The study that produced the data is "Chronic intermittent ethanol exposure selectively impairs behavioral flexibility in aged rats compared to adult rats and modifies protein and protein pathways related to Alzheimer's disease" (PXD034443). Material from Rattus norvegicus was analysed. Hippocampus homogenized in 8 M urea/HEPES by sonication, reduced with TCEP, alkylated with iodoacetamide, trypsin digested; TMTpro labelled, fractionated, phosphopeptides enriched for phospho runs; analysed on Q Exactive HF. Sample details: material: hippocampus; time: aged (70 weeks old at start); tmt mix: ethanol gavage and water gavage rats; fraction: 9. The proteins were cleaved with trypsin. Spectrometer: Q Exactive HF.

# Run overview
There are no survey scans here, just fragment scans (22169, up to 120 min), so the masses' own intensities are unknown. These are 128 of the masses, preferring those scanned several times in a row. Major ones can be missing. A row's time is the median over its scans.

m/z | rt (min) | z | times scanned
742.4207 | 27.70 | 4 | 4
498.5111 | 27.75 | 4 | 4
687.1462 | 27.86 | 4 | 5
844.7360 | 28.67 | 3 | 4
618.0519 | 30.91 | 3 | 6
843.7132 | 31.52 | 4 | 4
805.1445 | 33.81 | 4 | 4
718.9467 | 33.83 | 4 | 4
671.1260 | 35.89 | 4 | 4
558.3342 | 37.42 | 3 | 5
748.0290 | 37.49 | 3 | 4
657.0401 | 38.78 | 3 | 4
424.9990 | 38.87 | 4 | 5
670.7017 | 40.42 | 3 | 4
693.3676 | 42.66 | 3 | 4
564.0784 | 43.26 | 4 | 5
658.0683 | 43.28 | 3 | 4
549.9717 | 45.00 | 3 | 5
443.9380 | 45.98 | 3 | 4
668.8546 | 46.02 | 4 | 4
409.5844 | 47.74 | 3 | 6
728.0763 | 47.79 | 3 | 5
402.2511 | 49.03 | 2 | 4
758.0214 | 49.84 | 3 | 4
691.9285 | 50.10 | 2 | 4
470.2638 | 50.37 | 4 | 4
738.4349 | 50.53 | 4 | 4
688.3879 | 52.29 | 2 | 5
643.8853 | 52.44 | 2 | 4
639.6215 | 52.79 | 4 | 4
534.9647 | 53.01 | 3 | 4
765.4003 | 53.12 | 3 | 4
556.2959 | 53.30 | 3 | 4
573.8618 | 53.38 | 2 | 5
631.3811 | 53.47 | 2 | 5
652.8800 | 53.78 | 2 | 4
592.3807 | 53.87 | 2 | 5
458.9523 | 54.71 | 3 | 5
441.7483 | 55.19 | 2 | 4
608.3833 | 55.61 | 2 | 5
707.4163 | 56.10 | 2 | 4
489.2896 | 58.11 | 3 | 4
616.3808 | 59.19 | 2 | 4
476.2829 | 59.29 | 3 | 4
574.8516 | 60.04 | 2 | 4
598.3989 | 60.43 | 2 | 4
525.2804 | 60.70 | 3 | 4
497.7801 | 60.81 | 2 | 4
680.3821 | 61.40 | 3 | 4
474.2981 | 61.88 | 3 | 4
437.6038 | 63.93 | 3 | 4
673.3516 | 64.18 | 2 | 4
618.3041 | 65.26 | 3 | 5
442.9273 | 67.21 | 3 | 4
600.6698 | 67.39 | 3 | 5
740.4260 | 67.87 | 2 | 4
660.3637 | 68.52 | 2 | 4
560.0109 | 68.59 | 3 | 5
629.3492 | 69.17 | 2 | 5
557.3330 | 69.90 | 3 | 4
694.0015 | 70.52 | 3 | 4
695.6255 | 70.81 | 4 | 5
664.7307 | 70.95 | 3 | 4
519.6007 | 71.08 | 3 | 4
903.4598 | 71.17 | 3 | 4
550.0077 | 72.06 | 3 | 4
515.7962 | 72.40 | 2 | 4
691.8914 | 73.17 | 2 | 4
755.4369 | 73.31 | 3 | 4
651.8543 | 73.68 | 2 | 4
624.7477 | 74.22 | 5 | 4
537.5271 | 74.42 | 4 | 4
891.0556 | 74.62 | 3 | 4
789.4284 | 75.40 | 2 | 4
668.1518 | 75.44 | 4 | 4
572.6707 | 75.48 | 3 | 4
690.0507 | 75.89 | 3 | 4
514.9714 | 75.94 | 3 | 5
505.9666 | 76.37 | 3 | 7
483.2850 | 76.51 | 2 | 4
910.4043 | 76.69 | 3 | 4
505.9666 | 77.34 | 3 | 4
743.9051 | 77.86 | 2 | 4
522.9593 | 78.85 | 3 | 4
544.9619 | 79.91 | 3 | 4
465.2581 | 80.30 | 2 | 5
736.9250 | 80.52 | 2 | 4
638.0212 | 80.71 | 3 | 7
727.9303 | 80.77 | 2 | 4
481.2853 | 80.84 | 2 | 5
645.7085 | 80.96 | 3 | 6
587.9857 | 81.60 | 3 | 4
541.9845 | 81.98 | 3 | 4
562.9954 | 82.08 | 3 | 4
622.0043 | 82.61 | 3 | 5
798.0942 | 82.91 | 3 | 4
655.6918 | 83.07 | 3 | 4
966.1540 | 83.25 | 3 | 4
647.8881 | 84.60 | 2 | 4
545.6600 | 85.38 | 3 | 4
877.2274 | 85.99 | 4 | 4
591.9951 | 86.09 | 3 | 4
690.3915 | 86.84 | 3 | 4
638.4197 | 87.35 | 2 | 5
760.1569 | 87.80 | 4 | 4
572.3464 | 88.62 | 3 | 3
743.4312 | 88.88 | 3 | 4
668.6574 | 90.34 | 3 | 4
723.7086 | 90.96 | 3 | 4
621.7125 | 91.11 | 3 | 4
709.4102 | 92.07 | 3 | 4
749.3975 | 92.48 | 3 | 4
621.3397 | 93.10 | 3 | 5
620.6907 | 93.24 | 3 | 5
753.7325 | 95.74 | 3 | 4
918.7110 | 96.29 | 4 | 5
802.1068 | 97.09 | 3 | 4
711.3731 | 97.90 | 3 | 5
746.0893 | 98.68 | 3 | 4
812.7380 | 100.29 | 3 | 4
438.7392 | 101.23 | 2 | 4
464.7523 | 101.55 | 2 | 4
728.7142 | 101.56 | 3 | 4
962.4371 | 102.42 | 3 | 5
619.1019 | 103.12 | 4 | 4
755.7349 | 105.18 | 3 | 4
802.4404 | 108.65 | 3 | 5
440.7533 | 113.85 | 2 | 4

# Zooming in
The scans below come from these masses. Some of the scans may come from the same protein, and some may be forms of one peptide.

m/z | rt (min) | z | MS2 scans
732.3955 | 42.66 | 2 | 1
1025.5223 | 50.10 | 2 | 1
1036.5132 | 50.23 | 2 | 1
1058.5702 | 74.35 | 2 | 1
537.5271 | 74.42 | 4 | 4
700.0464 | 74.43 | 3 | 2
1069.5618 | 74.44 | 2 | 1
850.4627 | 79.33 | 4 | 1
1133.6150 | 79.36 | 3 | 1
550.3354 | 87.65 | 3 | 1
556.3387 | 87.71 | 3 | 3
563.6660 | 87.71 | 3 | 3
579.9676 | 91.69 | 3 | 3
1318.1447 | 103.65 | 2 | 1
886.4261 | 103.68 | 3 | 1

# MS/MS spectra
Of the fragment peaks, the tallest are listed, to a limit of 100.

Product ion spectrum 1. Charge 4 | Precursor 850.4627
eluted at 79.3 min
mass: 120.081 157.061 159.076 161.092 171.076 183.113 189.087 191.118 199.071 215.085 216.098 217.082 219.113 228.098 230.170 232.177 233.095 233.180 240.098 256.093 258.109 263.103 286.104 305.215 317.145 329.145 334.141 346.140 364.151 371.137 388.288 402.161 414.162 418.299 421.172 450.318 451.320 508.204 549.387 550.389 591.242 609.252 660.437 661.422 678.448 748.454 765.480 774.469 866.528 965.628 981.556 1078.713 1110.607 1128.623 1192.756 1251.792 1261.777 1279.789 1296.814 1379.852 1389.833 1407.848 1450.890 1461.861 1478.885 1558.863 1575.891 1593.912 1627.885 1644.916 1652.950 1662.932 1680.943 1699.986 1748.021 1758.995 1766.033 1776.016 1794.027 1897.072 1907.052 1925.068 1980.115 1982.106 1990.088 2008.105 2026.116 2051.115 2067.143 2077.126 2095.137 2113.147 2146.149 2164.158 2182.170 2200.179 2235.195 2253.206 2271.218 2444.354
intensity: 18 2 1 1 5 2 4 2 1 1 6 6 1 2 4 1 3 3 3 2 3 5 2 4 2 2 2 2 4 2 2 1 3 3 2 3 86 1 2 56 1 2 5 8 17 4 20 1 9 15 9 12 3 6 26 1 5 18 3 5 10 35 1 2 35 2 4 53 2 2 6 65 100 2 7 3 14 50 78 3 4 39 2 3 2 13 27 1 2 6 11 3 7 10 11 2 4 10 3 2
Identified fragments:
m/z 451.320: y1 +K[TMTpro]
m/z 550.389: y2 +V
m/z 678.448: y3 +Q
m/z 765.480: y4 +S
m/z 866.528: y5 +T
m/z 981.556: y6 +D
m/z 1128.623: y7 +F
m/z 418.299: b1 +[TMTpro]-L
m/z 965.628: b3 +K[TMTpro]D
m/z 1078.713: b4 +L
m/z 1192.756: b5 +N
m/z 1279.789: b6 +S
m/z 1407.848: b7 +Q
m/z 1478.885: b8 +A
m/z 1593.912: b9 +D
m/z 1680.943: b10 +S
m/z 1794.027: b11 +L
m/z 1925.068: b12 +M
m/z 2026.116: b13 +T
m/z 2113.147: b14 +S
m/z 2200.179: b15 +S
m/z 2271.218: b16 +A
m/z 660.437: y3-H2O
m/z 661.422: y3-NH3
m/z 748.454: y4-NH3
m/z 1110.607: y7-H2O
m/z 1261.777: b6-H2O
m/z 1389.833: b7-H2O
m/z 1461.861: b8-NH3
m/z 1575.891: b9-H2O
m/z 1662.932: b10-H2O
m/z 1776.016: b11-H2O
m/z 1907.052: b12-H2O
m/z 2008.105: b13-H2O
m/z 2095.137: b14-H2O
m/z 2182.170: b15-H2O
m/z 2253.206: b16-H2O
m/z 1251.792: a6
m/z 1379.852: a7
m/z 1450.890: a8
m/z 1652.950: a10
m/z 1766.033: a11
m/z 1897.072: a12
m/z 159.076: int. SA
m/z 161.092: int. TS-CO
m/z 171.076: int. TS-H2O
m/z 189.087: int. TS
m/z 191.118: int. AF-CO
m/z 199.071: int. DT-H2O
m/z 215.085: int. MT-H2O
m/z 216.098: int. SQ
m/z 217.082: int. DT
m/z 219.113: int. AF
m/z 233.095: int. MT
m/z 263.103: int. FD
m/z 317.145: int. TSQ
m/z 334.141: int. AFD
m/z 346.140: int. FDT-H2O
m/z 364.151: int. FDT
m/z 402.161: int. SQAD
m/z 421.172: int. SAFD
m/z 120.081: imm. F
m/z 305.215: intact tag
Suggested sequence: [TMTpro]-LK[TMTpro]DLNSQADSLMTSSAFDTSQVK[TMTpro]
Est. probability: 0.99
From: Spectrin alpha chain, non-erythrocytic 1 (Sptan1, P16086)

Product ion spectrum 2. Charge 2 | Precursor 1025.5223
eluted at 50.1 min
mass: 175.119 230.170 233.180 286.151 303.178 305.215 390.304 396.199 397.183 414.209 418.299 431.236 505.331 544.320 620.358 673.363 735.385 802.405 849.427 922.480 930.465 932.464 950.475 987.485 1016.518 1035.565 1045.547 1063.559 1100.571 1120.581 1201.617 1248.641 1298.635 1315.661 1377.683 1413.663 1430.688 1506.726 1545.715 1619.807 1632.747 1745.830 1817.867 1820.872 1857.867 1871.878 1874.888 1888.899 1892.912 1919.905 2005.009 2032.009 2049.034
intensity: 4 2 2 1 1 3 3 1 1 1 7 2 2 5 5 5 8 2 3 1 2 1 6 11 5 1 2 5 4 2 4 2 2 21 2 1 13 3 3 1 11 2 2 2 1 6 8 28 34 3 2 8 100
Identified fragments:
m/z 175.119: y1 +R
m/z 303.178: y2 +Q
m/z 431.236: y3 +Q
m/z 544.320: y4 +I
m/z 673.363: y5 +E
m/z 802.405: y6 +E
m/z 930.465: y7 +Q
m/z 987.485: y8 +G
m/z 1100.571: y9 +I
m/z 1201.617: y10 +T
m/z 1315.661: y11 +N
m/z 1430.688: y12 +D
m/z 1545.715: y13 +D
m/z 1632.747: y14 +S
m/z 418.299: b1 +[TMTpro]-L
m/z 505.331: b2 +S
m/z 620.358: b3 +D
m/z 735.385: b4 +D
m/z 849.427: b5 +N
m/z 950.475: b6 +T
m/z 1063.559: b7 +I
m/z 1120.581: b8 +G
m/z 1248.641: b9 +Q
m/z 1377.683: b10 +E
m/z 1506.726: b11 +E
m/z 1619.807: b12 +I
m/z 286.151: y2-NH3
m/z 414.209: y3-NH3
m/z 1298.635: y11-NH3
m/z 1413.663: y12-NH3
m/z 932.464: b6-H2O
m/z 1045.547: b7-H2O
m/z 390.304: a1
m/z 922.480: a6
m/z 1035.565: a7
m/z 1016.518: p-H2O²⁺
m/z 305.215: intact tag
Suggested sequence: [TMTpro]-LSDDNTIGQEEIQQR
Est. probability: 0.99
From: Spectrin alpha chain, non-erythrocytic 1 (Sptan1, P16086)

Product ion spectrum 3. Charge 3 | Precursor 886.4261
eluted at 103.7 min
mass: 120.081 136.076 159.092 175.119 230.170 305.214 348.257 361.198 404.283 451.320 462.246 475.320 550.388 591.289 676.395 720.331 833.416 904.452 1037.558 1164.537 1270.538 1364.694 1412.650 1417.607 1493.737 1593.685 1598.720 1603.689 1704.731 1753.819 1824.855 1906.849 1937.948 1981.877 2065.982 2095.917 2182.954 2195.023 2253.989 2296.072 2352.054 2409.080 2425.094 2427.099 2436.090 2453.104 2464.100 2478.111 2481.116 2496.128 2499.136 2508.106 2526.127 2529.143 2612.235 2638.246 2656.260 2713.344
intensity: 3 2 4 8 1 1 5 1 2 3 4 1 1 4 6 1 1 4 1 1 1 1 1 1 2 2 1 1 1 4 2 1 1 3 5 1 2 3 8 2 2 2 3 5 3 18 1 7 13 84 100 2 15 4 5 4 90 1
Identified fragments: -
Suggested sequence: no peptide assigned

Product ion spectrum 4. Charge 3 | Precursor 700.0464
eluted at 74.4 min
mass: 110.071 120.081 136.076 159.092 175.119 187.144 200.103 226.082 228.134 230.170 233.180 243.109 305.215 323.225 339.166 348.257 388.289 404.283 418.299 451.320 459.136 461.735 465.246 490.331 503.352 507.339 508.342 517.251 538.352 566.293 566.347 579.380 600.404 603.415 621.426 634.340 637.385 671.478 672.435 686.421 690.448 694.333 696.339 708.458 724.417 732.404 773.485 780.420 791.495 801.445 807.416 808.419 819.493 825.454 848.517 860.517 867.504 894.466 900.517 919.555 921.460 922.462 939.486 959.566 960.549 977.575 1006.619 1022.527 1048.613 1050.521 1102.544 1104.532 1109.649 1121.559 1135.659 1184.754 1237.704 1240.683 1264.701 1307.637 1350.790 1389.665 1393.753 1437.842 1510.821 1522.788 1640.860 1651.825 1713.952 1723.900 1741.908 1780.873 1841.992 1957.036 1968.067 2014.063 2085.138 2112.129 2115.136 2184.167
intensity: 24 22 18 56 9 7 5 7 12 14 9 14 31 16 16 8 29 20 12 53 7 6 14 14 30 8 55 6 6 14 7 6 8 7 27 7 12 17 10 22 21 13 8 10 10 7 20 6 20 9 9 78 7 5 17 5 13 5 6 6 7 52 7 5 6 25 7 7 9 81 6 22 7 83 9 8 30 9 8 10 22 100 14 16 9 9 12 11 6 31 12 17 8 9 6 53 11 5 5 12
Identified fragments:
m/z 451.320: y1 +K[TMTpro]
m/z 508.342: y2 +G
m/z 621.426: y3 +L
m/z 690.448: y4 +S[Dehydrated]
m/z 791.495: y5 +T
m/z 977.575: y6 +W
m/z 1048.613: y7 +A
m/z 465.246: b1 +[TMTpro]-C[Carbamidomethyl]
m/z 566.293: b2 +T
m/z 808.419: b4 +EL
m/z 922.462: b5 +N
m/z 1050.521: b6 +Q
m/z 1121.559: b7 +A
m/z 1307.637: b8 +W
m/z 490.331: y2-H2O
m/z 603.415: y3-H2O
m/z 672.435: y4-H2O
m/z 773.485: y5-H2O
m/z 959.566: y6-H2O
m/z 960.549: y6-NH3
m/z 1104.532: b7-NH3
m/z 780.420: a4
m/z 894.466: a5
m/z 1022.527: a6
m/z 159.092: imm. W
m/z 305.215: intact tag
Suggested sequence: [TMTpro]-C[Carbamidomethyl]TELNQAWTS[Dehydrated]LGK[TMTpro]
Est. probability: 0.65
Other candidates: [TMTpro]-C[Carbamidomethyl]TELNQAWT[Dehydrated]SLGK[TMTpro] (0.25)
From: Spectrin alpha chain, non-erythrocytic 1 (Sptan1, P16086)

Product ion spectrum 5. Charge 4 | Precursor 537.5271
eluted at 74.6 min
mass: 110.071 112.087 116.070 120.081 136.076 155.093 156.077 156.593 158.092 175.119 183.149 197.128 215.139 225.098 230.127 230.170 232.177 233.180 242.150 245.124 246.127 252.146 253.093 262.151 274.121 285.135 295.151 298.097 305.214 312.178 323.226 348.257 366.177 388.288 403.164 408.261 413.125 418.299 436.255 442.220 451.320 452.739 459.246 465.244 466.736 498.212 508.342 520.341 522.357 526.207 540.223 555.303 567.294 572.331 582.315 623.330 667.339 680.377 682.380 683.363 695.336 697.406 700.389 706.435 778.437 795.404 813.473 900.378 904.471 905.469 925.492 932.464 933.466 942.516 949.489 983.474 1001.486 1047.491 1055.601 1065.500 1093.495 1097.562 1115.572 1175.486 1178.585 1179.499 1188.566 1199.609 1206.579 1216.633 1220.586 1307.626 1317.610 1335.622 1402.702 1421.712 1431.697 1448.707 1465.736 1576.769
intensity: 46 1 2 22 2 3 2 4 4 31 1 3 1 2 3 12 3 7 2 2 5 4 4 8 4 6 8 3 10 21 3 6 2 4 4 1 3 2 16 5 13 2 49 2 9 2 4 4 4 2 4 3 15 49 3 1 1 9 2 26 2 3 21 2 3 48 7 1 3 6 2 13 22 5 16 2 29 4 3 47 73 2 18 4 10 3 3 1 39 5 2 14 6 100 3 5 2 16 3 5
Identified fragments:
m/z 175.119: y1 +R
m/z 312.178: y2 +H
m/z 156.593: y2²⁺
m/z 459.246: y3 +F
m/z 230.127: y3²⁺
m/z 572.331: y4 +L
m/z 700.389: y5 +Q
m/z 813.473: y6 +L
m/z 942.516: y7 +E
m/z 1055.601: y8 +L
m/z 436.255: b1 +[TMTpro]-M
m/z 567.294: b2 +M
m/z 680.377: b3 +L
m/z 795.404: b4 +D
m/z 932.464: b5 +H
m/z 466.736: b5²⁺
m/z 158.092: y1-NH3
m/z 295.151: y2-NH3
m/z 442.220: y3-NH3
m/z 555.303: y4-NH3
m/z 683.363: y5-NH3
m/z 925.492: y7-NH3
m/z 408.261: a1
m/z 904.471: a5
m/z 225.098: int. DH-CO
m/z 242.150: int. LQ
m/z 246.127: int. C[Carbamidomethyl]L-CO
m/z 253.093: int. DH
m/z 274.121: int. C[Carbamidomethyl]L
m/z 285.135: int. FH
m/z 298.097: int. HC[Carbamidomethyl]
m/z 366.177: int. LDH
m/z 403.164: int. C[Carbamidomethyl]LE
m/z 413.125: int. DHC[Carbamidomethyl]
m/z 526.207: int. LDHC[Carbamidomethyl]
m/z 540.223: int. HC[Carbamidomethyl]LE
m/z 110.071: imm. H
m/z 112.087: imm. R-NH3
m/z 120.081: imm. F
m/z 305.214: intact tag
Suggested sequence: [TMTpro]-MMLDHC[Carbamidomethyl]LELQLFHR
Est. probability: 0.99
From: Spectrin alpha chain, non-erythrocytic 1 (Sptan1, P16086)

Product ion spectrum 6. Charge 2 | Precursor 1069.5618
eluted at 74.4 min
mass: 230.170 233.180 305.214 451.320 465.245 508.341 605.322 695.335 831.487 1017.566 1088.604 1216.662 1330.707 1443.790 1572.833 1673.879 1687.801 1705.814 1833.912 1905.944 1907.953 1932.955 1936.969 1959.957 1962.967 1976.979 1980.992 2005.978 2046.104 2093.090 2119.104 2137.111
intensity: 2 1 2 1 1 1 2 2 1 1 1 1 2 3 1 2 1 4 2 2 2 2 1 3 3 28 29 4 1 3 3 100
Identified fragments: -
Suggested sequence: not identified

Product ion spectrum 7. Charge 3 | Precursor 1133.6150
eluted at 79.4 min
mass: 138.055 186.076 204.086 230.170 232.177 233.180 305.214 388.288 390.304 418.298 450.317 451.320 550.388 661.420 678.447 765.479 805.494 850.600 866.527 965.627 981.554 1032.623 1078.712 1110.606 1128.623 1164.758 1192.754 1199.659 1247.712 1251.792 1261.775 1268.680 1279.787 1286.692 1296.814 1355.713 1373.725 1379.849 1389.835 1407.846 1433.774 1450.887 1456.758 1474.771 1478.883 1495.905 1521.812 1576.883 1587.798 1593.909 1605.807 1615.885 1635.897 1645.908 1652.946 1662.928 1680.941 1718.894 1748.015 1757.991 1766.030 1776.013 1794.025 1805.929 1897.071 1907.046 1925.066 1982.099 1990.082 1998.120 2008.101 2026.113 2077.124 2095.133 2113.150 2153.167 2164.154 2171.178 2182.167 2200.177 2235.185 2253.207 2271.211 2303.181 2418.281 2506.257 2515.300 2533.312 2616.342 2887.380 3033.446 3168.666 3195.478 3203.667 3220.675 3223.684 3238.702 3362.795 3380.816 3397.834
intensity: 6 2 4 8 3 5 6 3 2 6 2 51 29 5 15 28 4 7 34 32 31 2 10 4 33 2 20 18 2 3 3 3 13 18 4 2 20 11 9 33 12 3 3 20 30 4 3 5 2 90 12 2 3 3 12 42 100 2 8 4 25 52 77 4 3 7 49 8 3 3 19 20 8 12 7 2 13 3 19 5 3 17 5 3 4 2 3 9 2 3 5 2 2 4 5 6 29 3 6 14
Same neutral mass as scan 1, at another charge and at about the same time. Shared peaks include scan 1's b16, y1, y2, y3, y4, y5, y6 and y7.
Identified fragments:
m/z 451.320: y1 +K[TMTpro]
m/z 550.388: y2 +V
m/z 678.447: y3 +Q
m/z 765.479: y4 +S
m/z 866.527: y5 +T
m/z 981.554: y6 +D
m/z 1128.623: y7 +F
m/z 1199.659: y8 +A
m/z 1286.692: y9 +S
m/z 1373.725: y10 +S
m/z 1474.771: y11 +T
m/z 1605.807: y12 +M
m/z 1718.894: y13 +L
m/z 1805.929: y14 +S
m/z 418.298: b1 +[TMTpro]-L
m/z 850.600: b2 +K[TMTpro]
m/z 965.627: b3 +D
m/z 1078.712: b4 +L
m/z 1192.754: b5 +N
m/z 1279.787: b6 +S
m/z 1407.846: b7 +Q
m/z 1478.883: b8 +A
m/z 1593.909: b9 +D
m/z 1680.941: b10 +S
m/z 1794.025: b11 +L
m/z 1925.066: b12 +M
m/z 2026.113: b13 +T
m/z 2113.150: b14 +S
m/z 2200.177: b15 +S
m/z 2271.211: b16 +A
m/z 2418.281: b17 +F
m/z 2533.312: b18 +D
m/z 661.420: y3-NH3
m/z 1110.606: y7-H2O
m/z 1268.680: y9-H2O
m/z 1355.713: y10-H2O
m/z 1456.758: y11-H2O
m/z 1587.798: y12-H2O
m/z 1261.775: b6-H2O
m/z 1389.835: b7-H2O
m/z 1576.883: b9-NH3
m/z 1662.928: b10-H2O
m/z 1776.013: b11-H2O
m/z 1907.046: b12-H2O
m/z 2008.101: b13-H2O
m/z 2095.133: b14-H2O
m/z 2182.167: b15-H2O
m/z 2253.207: b16-H2O
m/z 2515.300: b18-H2O
m/z 2616.342: b19-H2O
m/z 390.304: a1
m/z 1164.758: a5
m/z 1251.792: a6
m/z 1379.849: a7
m/z 1450.887: a8
m/z 1652.946: a10
m/z 1766.030: a11
m/z 1897.071: a12
m/z 1998.120: a13
m/z 305.214: intact tag
Suggested sequence: [TMTpro]-LK[TMTpro]DLNSQADSLMTSSAFDTSQVK[TMTpro]
Est. probability: 0.99
From: Spectrin alpha chain, non-erythrocytic 1 (Sptan1, P16086)

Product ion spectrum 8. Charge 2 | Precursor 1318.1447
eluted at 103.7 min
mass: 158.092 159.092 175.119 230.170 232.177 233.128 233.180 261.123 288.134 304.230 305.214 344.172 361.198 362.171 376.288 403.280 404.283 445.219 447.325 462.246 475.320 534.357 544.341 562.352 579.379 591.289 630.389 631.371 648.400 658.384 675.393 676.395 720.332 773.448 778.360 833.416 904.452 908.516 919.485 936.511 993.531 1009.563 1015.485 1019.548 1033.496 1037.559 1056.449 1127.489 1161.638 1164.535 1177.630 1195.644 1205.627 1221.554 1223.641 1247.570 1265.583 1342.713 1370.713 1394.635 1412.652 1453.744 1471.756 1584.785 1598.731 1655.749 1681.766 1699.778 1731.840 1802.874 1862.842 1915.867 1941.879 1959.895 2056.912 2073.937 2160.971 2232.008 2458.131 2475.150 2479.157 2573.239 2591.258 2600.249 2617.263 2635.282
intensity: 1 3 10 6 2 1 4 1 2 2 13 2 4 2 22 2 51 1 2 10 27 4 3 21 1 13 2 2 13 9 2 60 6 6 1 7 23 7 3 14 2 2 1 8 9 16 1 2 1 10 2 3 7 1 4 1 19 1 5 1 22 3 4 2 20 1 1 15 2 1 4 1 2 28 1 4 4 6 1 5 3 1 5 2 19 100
Identified fragments:
m/z 175.119: y1 +R
m/z 361.198: y2 +W
m/z 462.246: y3 +T
m/z 591.289: y4 +E
m/z 720.332: y5 +E
m/z 833.416: y6 +L
m/z 904.452: y7 +A
m/z 1033.496: y8 +E
m/z 1164.535: y9 +M
m/z 1265.583: y10 +T
m/z 1412.652: y11 +F
m/z 1598.731: y12 +W
m/z 1699.778: y13 +T
m/z 1862.842: y14 +Y
m/z 1959.895: y15 +P
m/z 2073.937: y16 +N
m/z 2160.971: y17 +S
m/z 2232.008: y18 +A
m/z 404.283: b1 +[TMTpro]-V
m/z 475.320: b2 +A
m/z 562.352: b3 +S
m/z 676.395: b4 +N
m/z 773.448: b5 +P
m/z 936.511: b6 +Y
m/z 1037.559: b7 +T
m/z 1223.641: b8 +W
m/z 1370.713: b9 +F
m/z 1471.756: b10 +T
m/z 1731.840: b12 +ME
m/z 1802.874: b13 +A
m/z 158.092: y1-NH3
m/z 344.172: y2-NH3
m/z 445.219: y3-NH3
m/z 1015.485: y8-H2O
m/z 1247.570: y10-H2O
m/z 1394.635: y11-H2O
m/z 1681.766: y13-H2O
m/z 1941.879: y15-H2O
m/z 2056.912: y16-NH3
m/z 544.341: b3-H2O
m/z 658.384: b4-H2O
m/z 919.485: b6-NH3
m/z 1019.548: b7-H2O
m/z 1205.627: b8-H2O
m/z 1453.744: b10-H2O
m/z 1584.785: b11-H2O
m/z 376.288: a1
m/z 447.325: a2
m/z 534.357: a3
m/z 648.400: a4
m/z 908.516: a6
m/z 1009.563: a7
m/z 1195.644: a8
m/z 1342.713: a9
m/z 2635.282: p
m/z 233.128: int. PY-CO
m/z 261.123: int. PY
m/z 288.134: int. TW
m/z 362.171: int. PYT
m/z 159.092: imm. W
m/z 305.214: intact tag
Suggested sequence: [TMTpro]-VASNPYTWFTMEALEETWR
Est. probability: 0.99
From: Spectrin alpha chain, non-erythrocytic 1 (Sptan1, P16086)

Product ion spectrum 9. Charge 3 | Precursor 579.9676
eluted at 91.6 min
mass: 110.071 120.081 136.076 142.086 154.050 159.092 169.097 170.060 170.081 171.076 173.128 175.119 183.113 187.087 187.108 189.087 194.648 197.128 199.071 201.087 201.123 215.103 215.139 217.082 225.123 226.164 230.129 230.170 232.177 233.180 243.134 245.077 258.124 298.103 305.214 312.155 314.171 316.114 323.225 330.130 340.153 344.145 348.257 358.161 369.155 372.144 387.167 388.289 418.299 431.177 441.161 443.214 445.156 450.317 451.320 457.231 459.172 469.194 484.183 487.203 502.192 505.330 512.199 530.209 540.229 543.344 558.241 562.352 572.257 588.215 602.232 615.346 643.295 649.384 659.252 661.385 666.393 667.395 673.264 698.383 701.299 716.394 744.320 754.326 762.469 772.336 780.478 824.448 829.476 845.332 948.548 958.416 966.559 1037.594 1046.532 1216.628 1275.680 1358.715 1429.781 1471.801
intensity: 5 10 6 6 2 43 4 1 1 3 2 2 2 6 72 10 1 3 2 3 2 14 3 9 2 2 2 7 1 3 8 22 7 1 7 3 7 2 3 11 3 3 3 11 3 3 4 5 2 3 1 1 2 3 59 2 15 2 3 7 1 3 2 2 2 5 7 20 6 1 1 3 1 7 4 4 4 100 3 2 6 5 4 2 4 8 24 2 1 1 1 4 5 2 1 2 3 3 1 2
Identified fragments:
m/z 451.320: y1 +K[TMTpro]
m/z 226.164: y1²⁺
m/z 667.395: y3 +SE
m/z 780.478: y4 +I
m/z 966.559: y5 +W
m/z 1037.594: y6 +A
m/z 215.103: b2 +DV
m/z 330.130: b3 +D
m/z 459.172: b4 +E
m/z 572.257: b5 +I
m/z 701.299: b6 +E
m/z 772.336: b7 +A
m/z 958.416: b8 +W
m/z 562.352: y2-H2O
m/z 649.384: y3-H2O
m/z 762.469: y4-H2O
m/z 948.548: y5-H2O
m/z 441.161: b4-H2O
m/z 754.326: b7-H2O
m/z 187.108: a2
m/z 431.177: a4
m/z 173.128: int. IS-CO
m/z 183.113: int. IS-H2O
m/z 189.087: int. SE-CO
m/z 199.071: int. SE-H2O
m/z 201.087: int. EA
m/z 201.123: int. IS
m/z 215.139: int. EI-CO
m/z 217.082: int. SE
m/z 225.123: int. EI-H2O
m/z 230.129: int. AW-CO
m/z 243.134: int. EI
m/z 245.077: int. DE
m/z 258.124: int. AW
m/z 314.171: int. IEA
m/z 340.153: int. DEI-H2O
m/z 344.145: int. VDE
m/z 358.161: int. DEI
m/z 369.155: int. EAW-H2O
m/z 387.167: int. EAW
m/z 443.214: int. EIEA
m/z 457.231: int. VDEI
m/z 487.203: int. DEIE
m/z 159.092: imm. W
m/z 305.214: intact tag
Suggested sequence: DVDEIEAWISEK[TMTpro]
Est. probability: 0.99
From: Spectrin alpha chain, non-erythrocytic 1 (Sptan1, P16086)

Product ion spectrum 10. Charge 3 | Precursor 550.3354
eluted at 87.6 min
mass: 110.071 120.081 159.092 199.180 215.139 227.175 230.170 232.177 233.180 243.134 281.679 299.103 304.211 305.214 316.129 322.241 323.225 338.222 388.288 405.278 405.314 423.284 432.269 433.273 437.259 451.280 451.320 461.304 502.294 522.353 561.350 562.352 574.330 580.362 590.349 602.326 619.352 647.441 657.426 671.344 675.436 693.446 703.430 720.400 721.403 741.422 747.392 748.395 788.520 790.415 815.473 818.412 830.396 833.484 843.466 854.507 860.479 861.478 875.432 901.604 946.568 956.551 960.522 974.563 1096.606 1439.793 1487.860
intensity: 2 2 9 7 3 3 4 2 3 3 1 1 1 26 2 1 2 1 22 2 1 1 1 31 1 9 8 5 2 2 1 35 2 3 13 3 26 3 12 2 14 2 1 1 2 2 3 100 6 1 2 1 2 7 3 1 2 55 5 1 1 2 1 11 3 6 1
Identified fragments:
m/z 451.320: y1 +K[TMTpro]
m/z 562.352: y2 +E[Dehydrated]
m/z 281.679: y2²⁺
m/z 675.436: y3 +L
m/z 338.222: y3²⁺
m/z 788.520: y4 +L
m/z 901.604: y5 +L
m/z 433.273: b1 +[TMTpro]-Q
m/z 619.352: b2 +W
m/z 748.395: b3 +E
m/z 861.478: b4 +L
m/z 974.563: b5 +L
m/z 657.426: y3-H2O
m/z 602.326: b2-NH3
m/z 843.466: b4-H2O
m/z 956.551: b5-H2O
m/z 405.278: a1
m/z 720.400: a3
m/z 833.484: a4
m/z 946.568: a5
m/z 199.180: int. LL-CO
m/z 215.139: int. EL-CO
m/z 227.175: int. LL
m/z 243.134: int. EL
m/z 316.129: int. WE
m/z 159.092: imm. W
m/z 305.214: intact tag
Suggested sequence: [TMTpro]-QWELLLE[Dehydrated]K[TMTpro]
Est. probability: 0.90
From: Spectrin alpha chain, non-erythrocytic 1 (Sptan1, P16086)

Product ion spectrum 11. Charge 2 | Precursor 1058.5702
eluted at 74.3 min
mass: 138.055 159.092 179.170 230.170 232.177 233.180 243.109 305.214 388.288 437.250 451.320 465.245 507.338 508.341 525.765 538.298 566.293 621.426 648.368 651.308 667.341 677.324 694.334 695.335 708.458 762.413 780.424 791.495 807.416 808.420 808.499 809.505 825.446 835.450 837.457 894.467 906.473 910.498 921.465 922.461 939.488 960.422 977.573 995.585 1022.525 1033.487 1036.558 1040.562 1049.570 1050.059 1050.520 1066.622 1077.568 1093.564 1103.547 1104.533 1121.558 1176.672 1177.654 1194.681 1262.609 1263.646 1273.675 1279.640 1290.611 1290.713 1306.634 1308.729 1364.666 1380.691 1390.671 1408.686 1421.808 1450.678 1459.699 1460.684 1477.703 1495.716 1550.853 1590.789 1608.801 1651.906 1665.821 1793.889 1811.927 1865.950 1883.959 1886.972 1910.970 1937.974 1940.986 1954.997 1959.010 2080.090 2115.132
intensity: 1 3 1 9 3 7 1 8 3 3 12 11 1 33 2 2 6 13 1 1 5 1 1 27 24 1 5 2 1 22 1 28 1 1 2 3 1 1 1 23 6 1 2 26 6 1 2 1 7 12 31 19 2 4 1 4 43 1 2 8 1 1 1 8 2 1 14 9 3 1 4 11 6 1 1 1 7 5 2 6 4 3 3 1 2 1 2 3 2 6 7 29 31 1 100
Identified fragments:
m/z 451.320: y1 +K[TMTpro]
m/z 508.341: y2 +G
m/z 621.426: y3 +L
m/z 708.458: y4 +S
m/z 809.505: y5 +T
m/z 995.585: y6 +W
m/z 1066.622: y7 +A
m/z 1194.681: y8 +Q
m/z 1308.729: y9 +N
m/z 1421.808: y10 +L
m/z 1550.853: y11 +E
m/z 1651.906: y12 +T
m/z 465.245: b1 +[TMTpro]-C[Carbamidomethyl]
m/z 566.293: b2 +T
m/z 695.335: b3 +E
m/z 808.420: b4 +L
m/z 922.461: b5 +N
m/z 1050.520: b6 +Q
m/z 1121.558: b7 +A
m/z 1408.686: b9 +WT
m/z 1495.716: b10 +S
m/z 1608.801: b11 +L
m/z 1665.821: b12 +G
m/z 791.495: y5-H2O
m/z 977.573: y6-H2O
m/z 1176.672: y8-H2O
m/z 1177.654: y8-NH3
m/z 1290.713: y9-H2O
m/z 677.324: b3-H2O
m/z 1033.487: b6-NH3
m/z 1103.547: b7-H2O
m/z 1104.533: b7-NH3
m/z 1290.611: b8-NH3
m/z 1390.671: b9-H2O
m/z 1477.703: b10-H2O
m/z 1590.789: b11-H2O
m/z 437.250: a1
m/z 538.298: a2
m/z 667.341: a3
m/z 780.424: a4
m/z 894.467: a5
m/z 1022.525: a6
m/z 1093.564: a7
m/z 1380.691: a9
m/z 1049.570: p-H2O²⁺
m/z 1050.059: p-NH3²⁺
m/z 243.109: int. NQ
m/z 159.092: imm. W
m/z 305.214: intact tag
Suggested sequence: [TMTpro]-C[Carbamidomethyl]TELNQAWTSLGK[TMTpro]
Est. probability: 0.99
From: Spectrin alpha chain, non-erythrocytic 1 (Sptan1, P16086)

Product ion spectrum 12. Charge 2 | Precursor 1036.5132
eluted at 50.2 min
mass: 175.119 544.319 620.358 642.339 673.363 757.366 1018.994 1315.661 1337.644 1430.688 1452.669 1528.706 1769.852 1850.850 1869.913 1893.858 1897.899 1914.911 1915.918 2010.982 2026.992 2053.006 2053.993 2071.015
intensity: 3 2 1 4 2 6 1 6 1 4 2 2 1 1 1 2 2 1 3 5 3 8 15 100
Identified fragments:
m/z 175.119: y1 +R
m/z 544.319: y4 +IQQ
m/z 673.363: y5 +E
m/z 1315.661: y11
m/z 1430.688: y12 +D
m/z 642.339: b3 +[TMTpro]-LSD[Cation:Na]
m/z 757.366: b4 +D
m/z 1528.706: b11
m/z 1769.852: b13 +IQ
m/z 1897.899: b14 +Q
m/z 1869.913: a14
Suggested sequence: [TMTpro]-LSDDNTIGQEEIQQR with a sodium ion in place of a proton (+21.982 Da); the site is not settled
Est. probability: 0.40
From: Spectrin alpha chain, non-erythrocytic 1 (Sptan1, P16086), if the peptide is right

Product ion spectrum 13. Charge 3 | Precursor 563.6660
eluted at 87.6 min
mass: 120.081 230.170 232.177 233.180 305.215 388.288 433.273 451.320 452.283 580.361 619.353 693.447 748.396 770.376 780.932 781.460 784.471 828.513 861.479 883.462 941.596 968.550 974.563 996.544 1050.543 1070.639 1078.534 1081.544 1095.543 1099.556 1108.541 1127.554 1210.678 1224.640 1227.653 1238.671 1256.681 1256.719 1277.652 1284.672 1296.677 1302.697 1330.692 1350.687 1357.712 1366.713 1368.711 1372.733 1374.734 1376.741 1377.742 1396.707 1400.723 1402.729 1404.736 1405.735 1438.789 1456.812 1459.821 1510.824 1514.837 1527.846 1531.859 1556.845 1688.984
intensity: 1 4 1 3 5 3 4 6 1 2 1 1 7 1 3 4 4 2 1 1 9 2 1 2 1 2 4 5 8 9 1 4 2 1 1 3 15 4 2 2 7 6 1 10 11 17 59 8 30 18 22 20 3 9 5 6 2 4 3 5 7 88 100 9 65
Identified fragments: -
Suggested sequence: unassigned

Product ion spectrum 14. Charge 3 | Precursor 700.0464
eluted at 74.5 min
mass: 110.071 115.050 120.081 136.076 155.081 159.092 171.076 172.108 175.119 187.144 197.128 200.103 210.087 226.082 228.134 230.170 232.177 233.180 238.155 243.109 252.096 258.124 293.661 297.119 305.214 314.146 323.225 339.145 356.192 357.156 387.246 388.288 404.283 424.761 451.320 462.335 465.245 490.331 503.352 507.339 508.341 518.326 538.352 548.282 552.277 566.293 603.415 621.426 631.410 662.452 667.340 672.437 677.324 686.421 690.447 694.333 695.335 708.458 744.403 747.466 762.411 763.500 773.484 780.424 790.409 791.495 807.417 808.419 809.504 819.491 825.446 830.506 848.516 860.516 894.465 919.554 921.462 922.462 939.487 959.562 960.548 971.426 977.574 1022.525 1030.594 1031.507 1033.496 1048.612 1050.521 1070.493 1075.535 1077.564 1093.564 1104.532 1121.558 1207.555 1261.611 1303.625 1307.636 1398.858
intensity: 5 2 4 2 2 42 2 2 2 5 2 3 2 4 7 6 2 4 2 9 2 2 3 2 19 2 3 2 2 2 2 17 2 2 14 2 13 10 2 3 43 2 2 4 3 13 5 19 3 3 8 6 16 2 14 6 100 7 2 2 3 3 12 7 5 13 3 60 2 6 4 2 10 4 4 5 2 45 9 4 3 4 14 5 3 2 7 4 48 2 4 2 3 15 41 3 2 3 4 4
Against scan 11, this peptide measures about 18.01 Da lighter. The peaks in common include that scan's b3, b4, b5, b6, b7, y1, y2 and y3. Shifted by that mass: scan 11's y4 to 690.447, y5 to 791.495, y6 to 977.574, y7 to 1048.612.
Identified fragments:
m/z 451.320: y1 +K[TMTpro]
m/z 508.341: y2 +G
m/z 621.426: y3 +L
m/z 690.447: y4 +S[Dehydrated]
m/z 791.495: y5 +T
m/z 977.574: y6 +W
m/z 1048.612: y7 +A
m/z 465.245: b1 +[TMTpro]-C[Carbamidomethyl]
m/z 566.293: b2 +T
m/z 695.335: b3 +E
m/z 808.419: b4 +L
m/z 922.462: b5 +N
m/z 1050.521: b6 +Q
m/z 1121.558: b7 +A
m/z 1307.636: b8 +W
m/z 490.331: y2-H2O
m/z 603.415: y3-H2O
m/z 672.437: y4-H2O
m/z 773.484: y5-H2O
m/z 387.246: y5-H2O²⁺
m/z 959.562: y6-H2O
m/z 960.548: y6-NH3
m/z 1030.594: y7-H2O
m/z 548.282: b2-H2O
m/z 677.324: b3-H2O
m/z 790.409: b4-H2O
m/z 1033.496: b6-NH3
m/z 1104.532: b7-NH3
m/z 667.340: a3
m/z 780.424: a4
m/z 894.465: a5
m/z 1022.525: a6
m/z 1093.564: a7
m/z 171.076: int. TS[Dehydrated]
m/z 172.108: int. QA-CO
m/z 200.103: int. QA
m/z 228.134: int. LN
m/z 243.109: int. NQ
m/z 258.124: int. AW
m/z 314.146: int. NQA
m/z 339.145: int. WTS[Dehydrated]-H2O
m/z 356.192: int. LNQ
m/z 357.156: int. WTS[Dehydrated]
m/z 159.092: imm. W
m/z 305.214: intact tag
Suggested sequence: [TMTpro]-C[Carbamidomethyl]TELNQAWTS[Dehydrated]LGK[TMTpro]
Est. probability: 0.75
Other candidates: [TMTpro]-C[Carbamidomethyl]TELNQAWT[Dehydrated]SLGK[TMTpro] (0.15)
From: Spectrin alpha chain, non-erythrocytic 1 (Sptan1, P16086)

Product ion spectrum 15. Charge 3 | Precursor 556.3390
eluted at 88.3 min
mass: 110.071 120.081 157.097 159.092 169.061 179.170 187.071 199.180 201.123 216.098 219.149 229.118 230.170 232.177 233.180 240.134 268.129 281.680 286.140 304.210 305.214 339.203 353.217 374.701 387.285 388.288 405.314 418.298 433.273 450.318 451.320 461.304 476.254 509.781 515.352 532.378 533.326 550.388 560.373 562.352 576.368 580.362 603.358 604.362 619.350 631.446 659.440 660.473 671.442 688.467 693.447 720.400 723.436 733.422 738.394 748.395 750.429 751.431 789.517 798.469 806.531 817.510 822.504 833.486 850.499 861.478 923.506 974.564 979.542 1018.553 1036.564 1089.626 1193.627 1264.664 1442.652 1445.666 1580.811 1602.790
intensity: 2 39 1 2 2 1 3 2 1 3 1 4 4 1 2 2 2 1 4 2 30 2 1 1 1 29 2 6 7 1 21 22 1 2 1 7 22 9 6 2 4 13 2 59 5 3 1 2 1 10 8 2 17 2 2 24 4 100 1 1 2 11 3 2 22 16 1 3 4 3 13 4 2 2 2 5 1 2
Against scan 10, this peptide measures about 18.01 Da heavier. Shared peaks include that scan's b1, b2, b3, b4, b5 and y1. Shifted by that mass: that scan's y2 to 580.362, y3 to 693.447, y4 to 806.531.
Identified fragments:
m/z 451.320: y1 +K[TMTpro]
m/z 580.362: y2 +E
m/z 693.447: y3 +L
m/z 806.531: y4 +L
m/z 433.273: b1 +[TMTpro]-Q
m/z 619.350: b2 +W
m/z 748.395: b3 +E
m/z 861.478: b4 +L
m/z 974.564: b5 +L
m/z 562.352: y2-H2O
m/z 281.680: y2-H2O²⁺
m/z 720.400: a3
m/z 833.486: a4
m/z 159.092: imm. W
m/z 305.214: intact tag
Suggested sequence: [TMTpro]-QWELLLEK[TMTpro]
Est. probability: 0.99
From: Spectrin alpha chain, non-erythrocytic 1 (Sptan1, P16086)

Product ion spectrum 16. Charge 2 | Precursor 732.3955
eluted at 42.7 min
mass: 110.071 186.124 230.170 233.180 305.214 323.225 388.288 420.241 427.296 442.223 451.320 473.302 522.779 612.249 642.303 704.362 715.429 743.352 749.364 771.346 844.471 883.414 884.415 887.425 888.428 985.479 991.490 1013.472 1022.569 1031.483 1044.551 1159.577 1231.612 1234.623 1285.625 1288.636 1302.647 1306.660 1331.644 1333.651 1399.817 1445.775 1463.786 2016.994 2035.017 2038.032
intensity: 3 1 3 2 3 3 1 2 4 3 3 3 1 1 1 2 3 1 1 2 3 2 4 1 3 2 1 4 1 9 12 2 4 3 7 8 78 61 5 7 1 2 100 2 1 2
Identified fragments:
m/z 451.320: y1 +K[TMTpro]
m/z 844.471: y4 +E[Cation:Na]LE
m/z 1044.551: y6 +AE
m/z 522.779: y6²⁺
m/z 420.241: b1 +[TMTpro]-D
m/z 771.346: b4 +AEE[Cation:Na]
m/z 1013.472: b6 +LE
m/z 743.352: a4
m/z 985.479: a6
m/z 1463.786: p
m/z 305.214: intact tag
Suggested sequence: [TMTpro]-DAEELEK[TMTpro] with a sodium ion in place of a proton (+21.982 Da) (unlocalised)
Est. probability: 0.40
From: Spectrin alpha chain, non-erythrocytic 1 (Sptan1, P16086), if the peptide is right

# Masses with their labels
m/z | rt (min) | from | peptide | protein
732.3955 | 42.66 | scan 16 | [TMTpro]-DAEELEK[TMTpro], carrying a sodium ion in place of a proton (+21.982 Da) at an undetermined site (only a guess) | Sptan1, if the peptide is right
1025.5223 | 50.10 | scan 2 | [TMTpro]-LSDDNTIGQEEIQQR | Sptan1
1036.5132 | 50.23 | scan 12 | [TMTpro]-LSDDNTIGQEEIQQR, carrying a sodium ion in place of a proton (+21.982 Da) at an undetermined site (only a guess) | Sptan1, if the peptide is right
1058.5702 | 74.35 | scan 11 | [TMTpro]-C[Carbamidomethyl]TELNQAWTSLGK[TMTpro] | Sptan1
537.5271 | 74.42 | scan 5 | [TMTpro]-MMLDHC[Carbamidomethyl]LELQLFHR | Sptan1
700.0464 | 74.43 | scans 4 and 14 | [TMTpro]-C[Carbamidomethyl]TELNQAWTS[Dehydrated]LGK[TMTpro] (site uncertain) | Sptan1
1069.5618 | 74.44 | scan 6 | unlabelled | -
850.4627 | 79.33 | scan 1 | [TMTpro]-LK[TMTpro]DLNSQADSLMTSSAFDTSQVK[TMTpro] | Sptan1
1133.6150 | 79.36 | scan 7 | [TMTpro]-LK[TMTpro]DLNSQADSLMTSSAFDTSQVK[TMTpro] | Sptan1
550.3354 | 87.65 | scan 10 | [TMTpro]-QWELLLE[Dehydrated]K[TMTpro] | Sptan1
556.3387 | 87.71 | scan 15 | [TMTpro]-QWELLLEK[TMTpro] | Sptan1
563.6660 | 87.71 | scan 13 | unlabelled | -
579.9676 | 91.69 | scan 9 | DVDEIEAWISEK[TMTpro] | Sptan1
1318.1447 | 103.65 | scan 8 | [TMTpro]-VASNPYTWFTMEALEETWR | Sptan1
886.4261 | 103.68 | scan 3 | unlabelled | -

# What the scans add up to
- Scans 1, 2, 4, 5, 7, 8, 9, 10, 11, 14 and 15: 7 peptides of Spectrin alpha chain, non-erythrocytic 1 (Sptan1, P16086). These scans cover residues 130-137, 1314-1326, 1439-1452, 1559-1570, 1714-1736, 1830-1844 and 2162-2180 of its 2472 residues. Scans 12 and 16 may belong here too.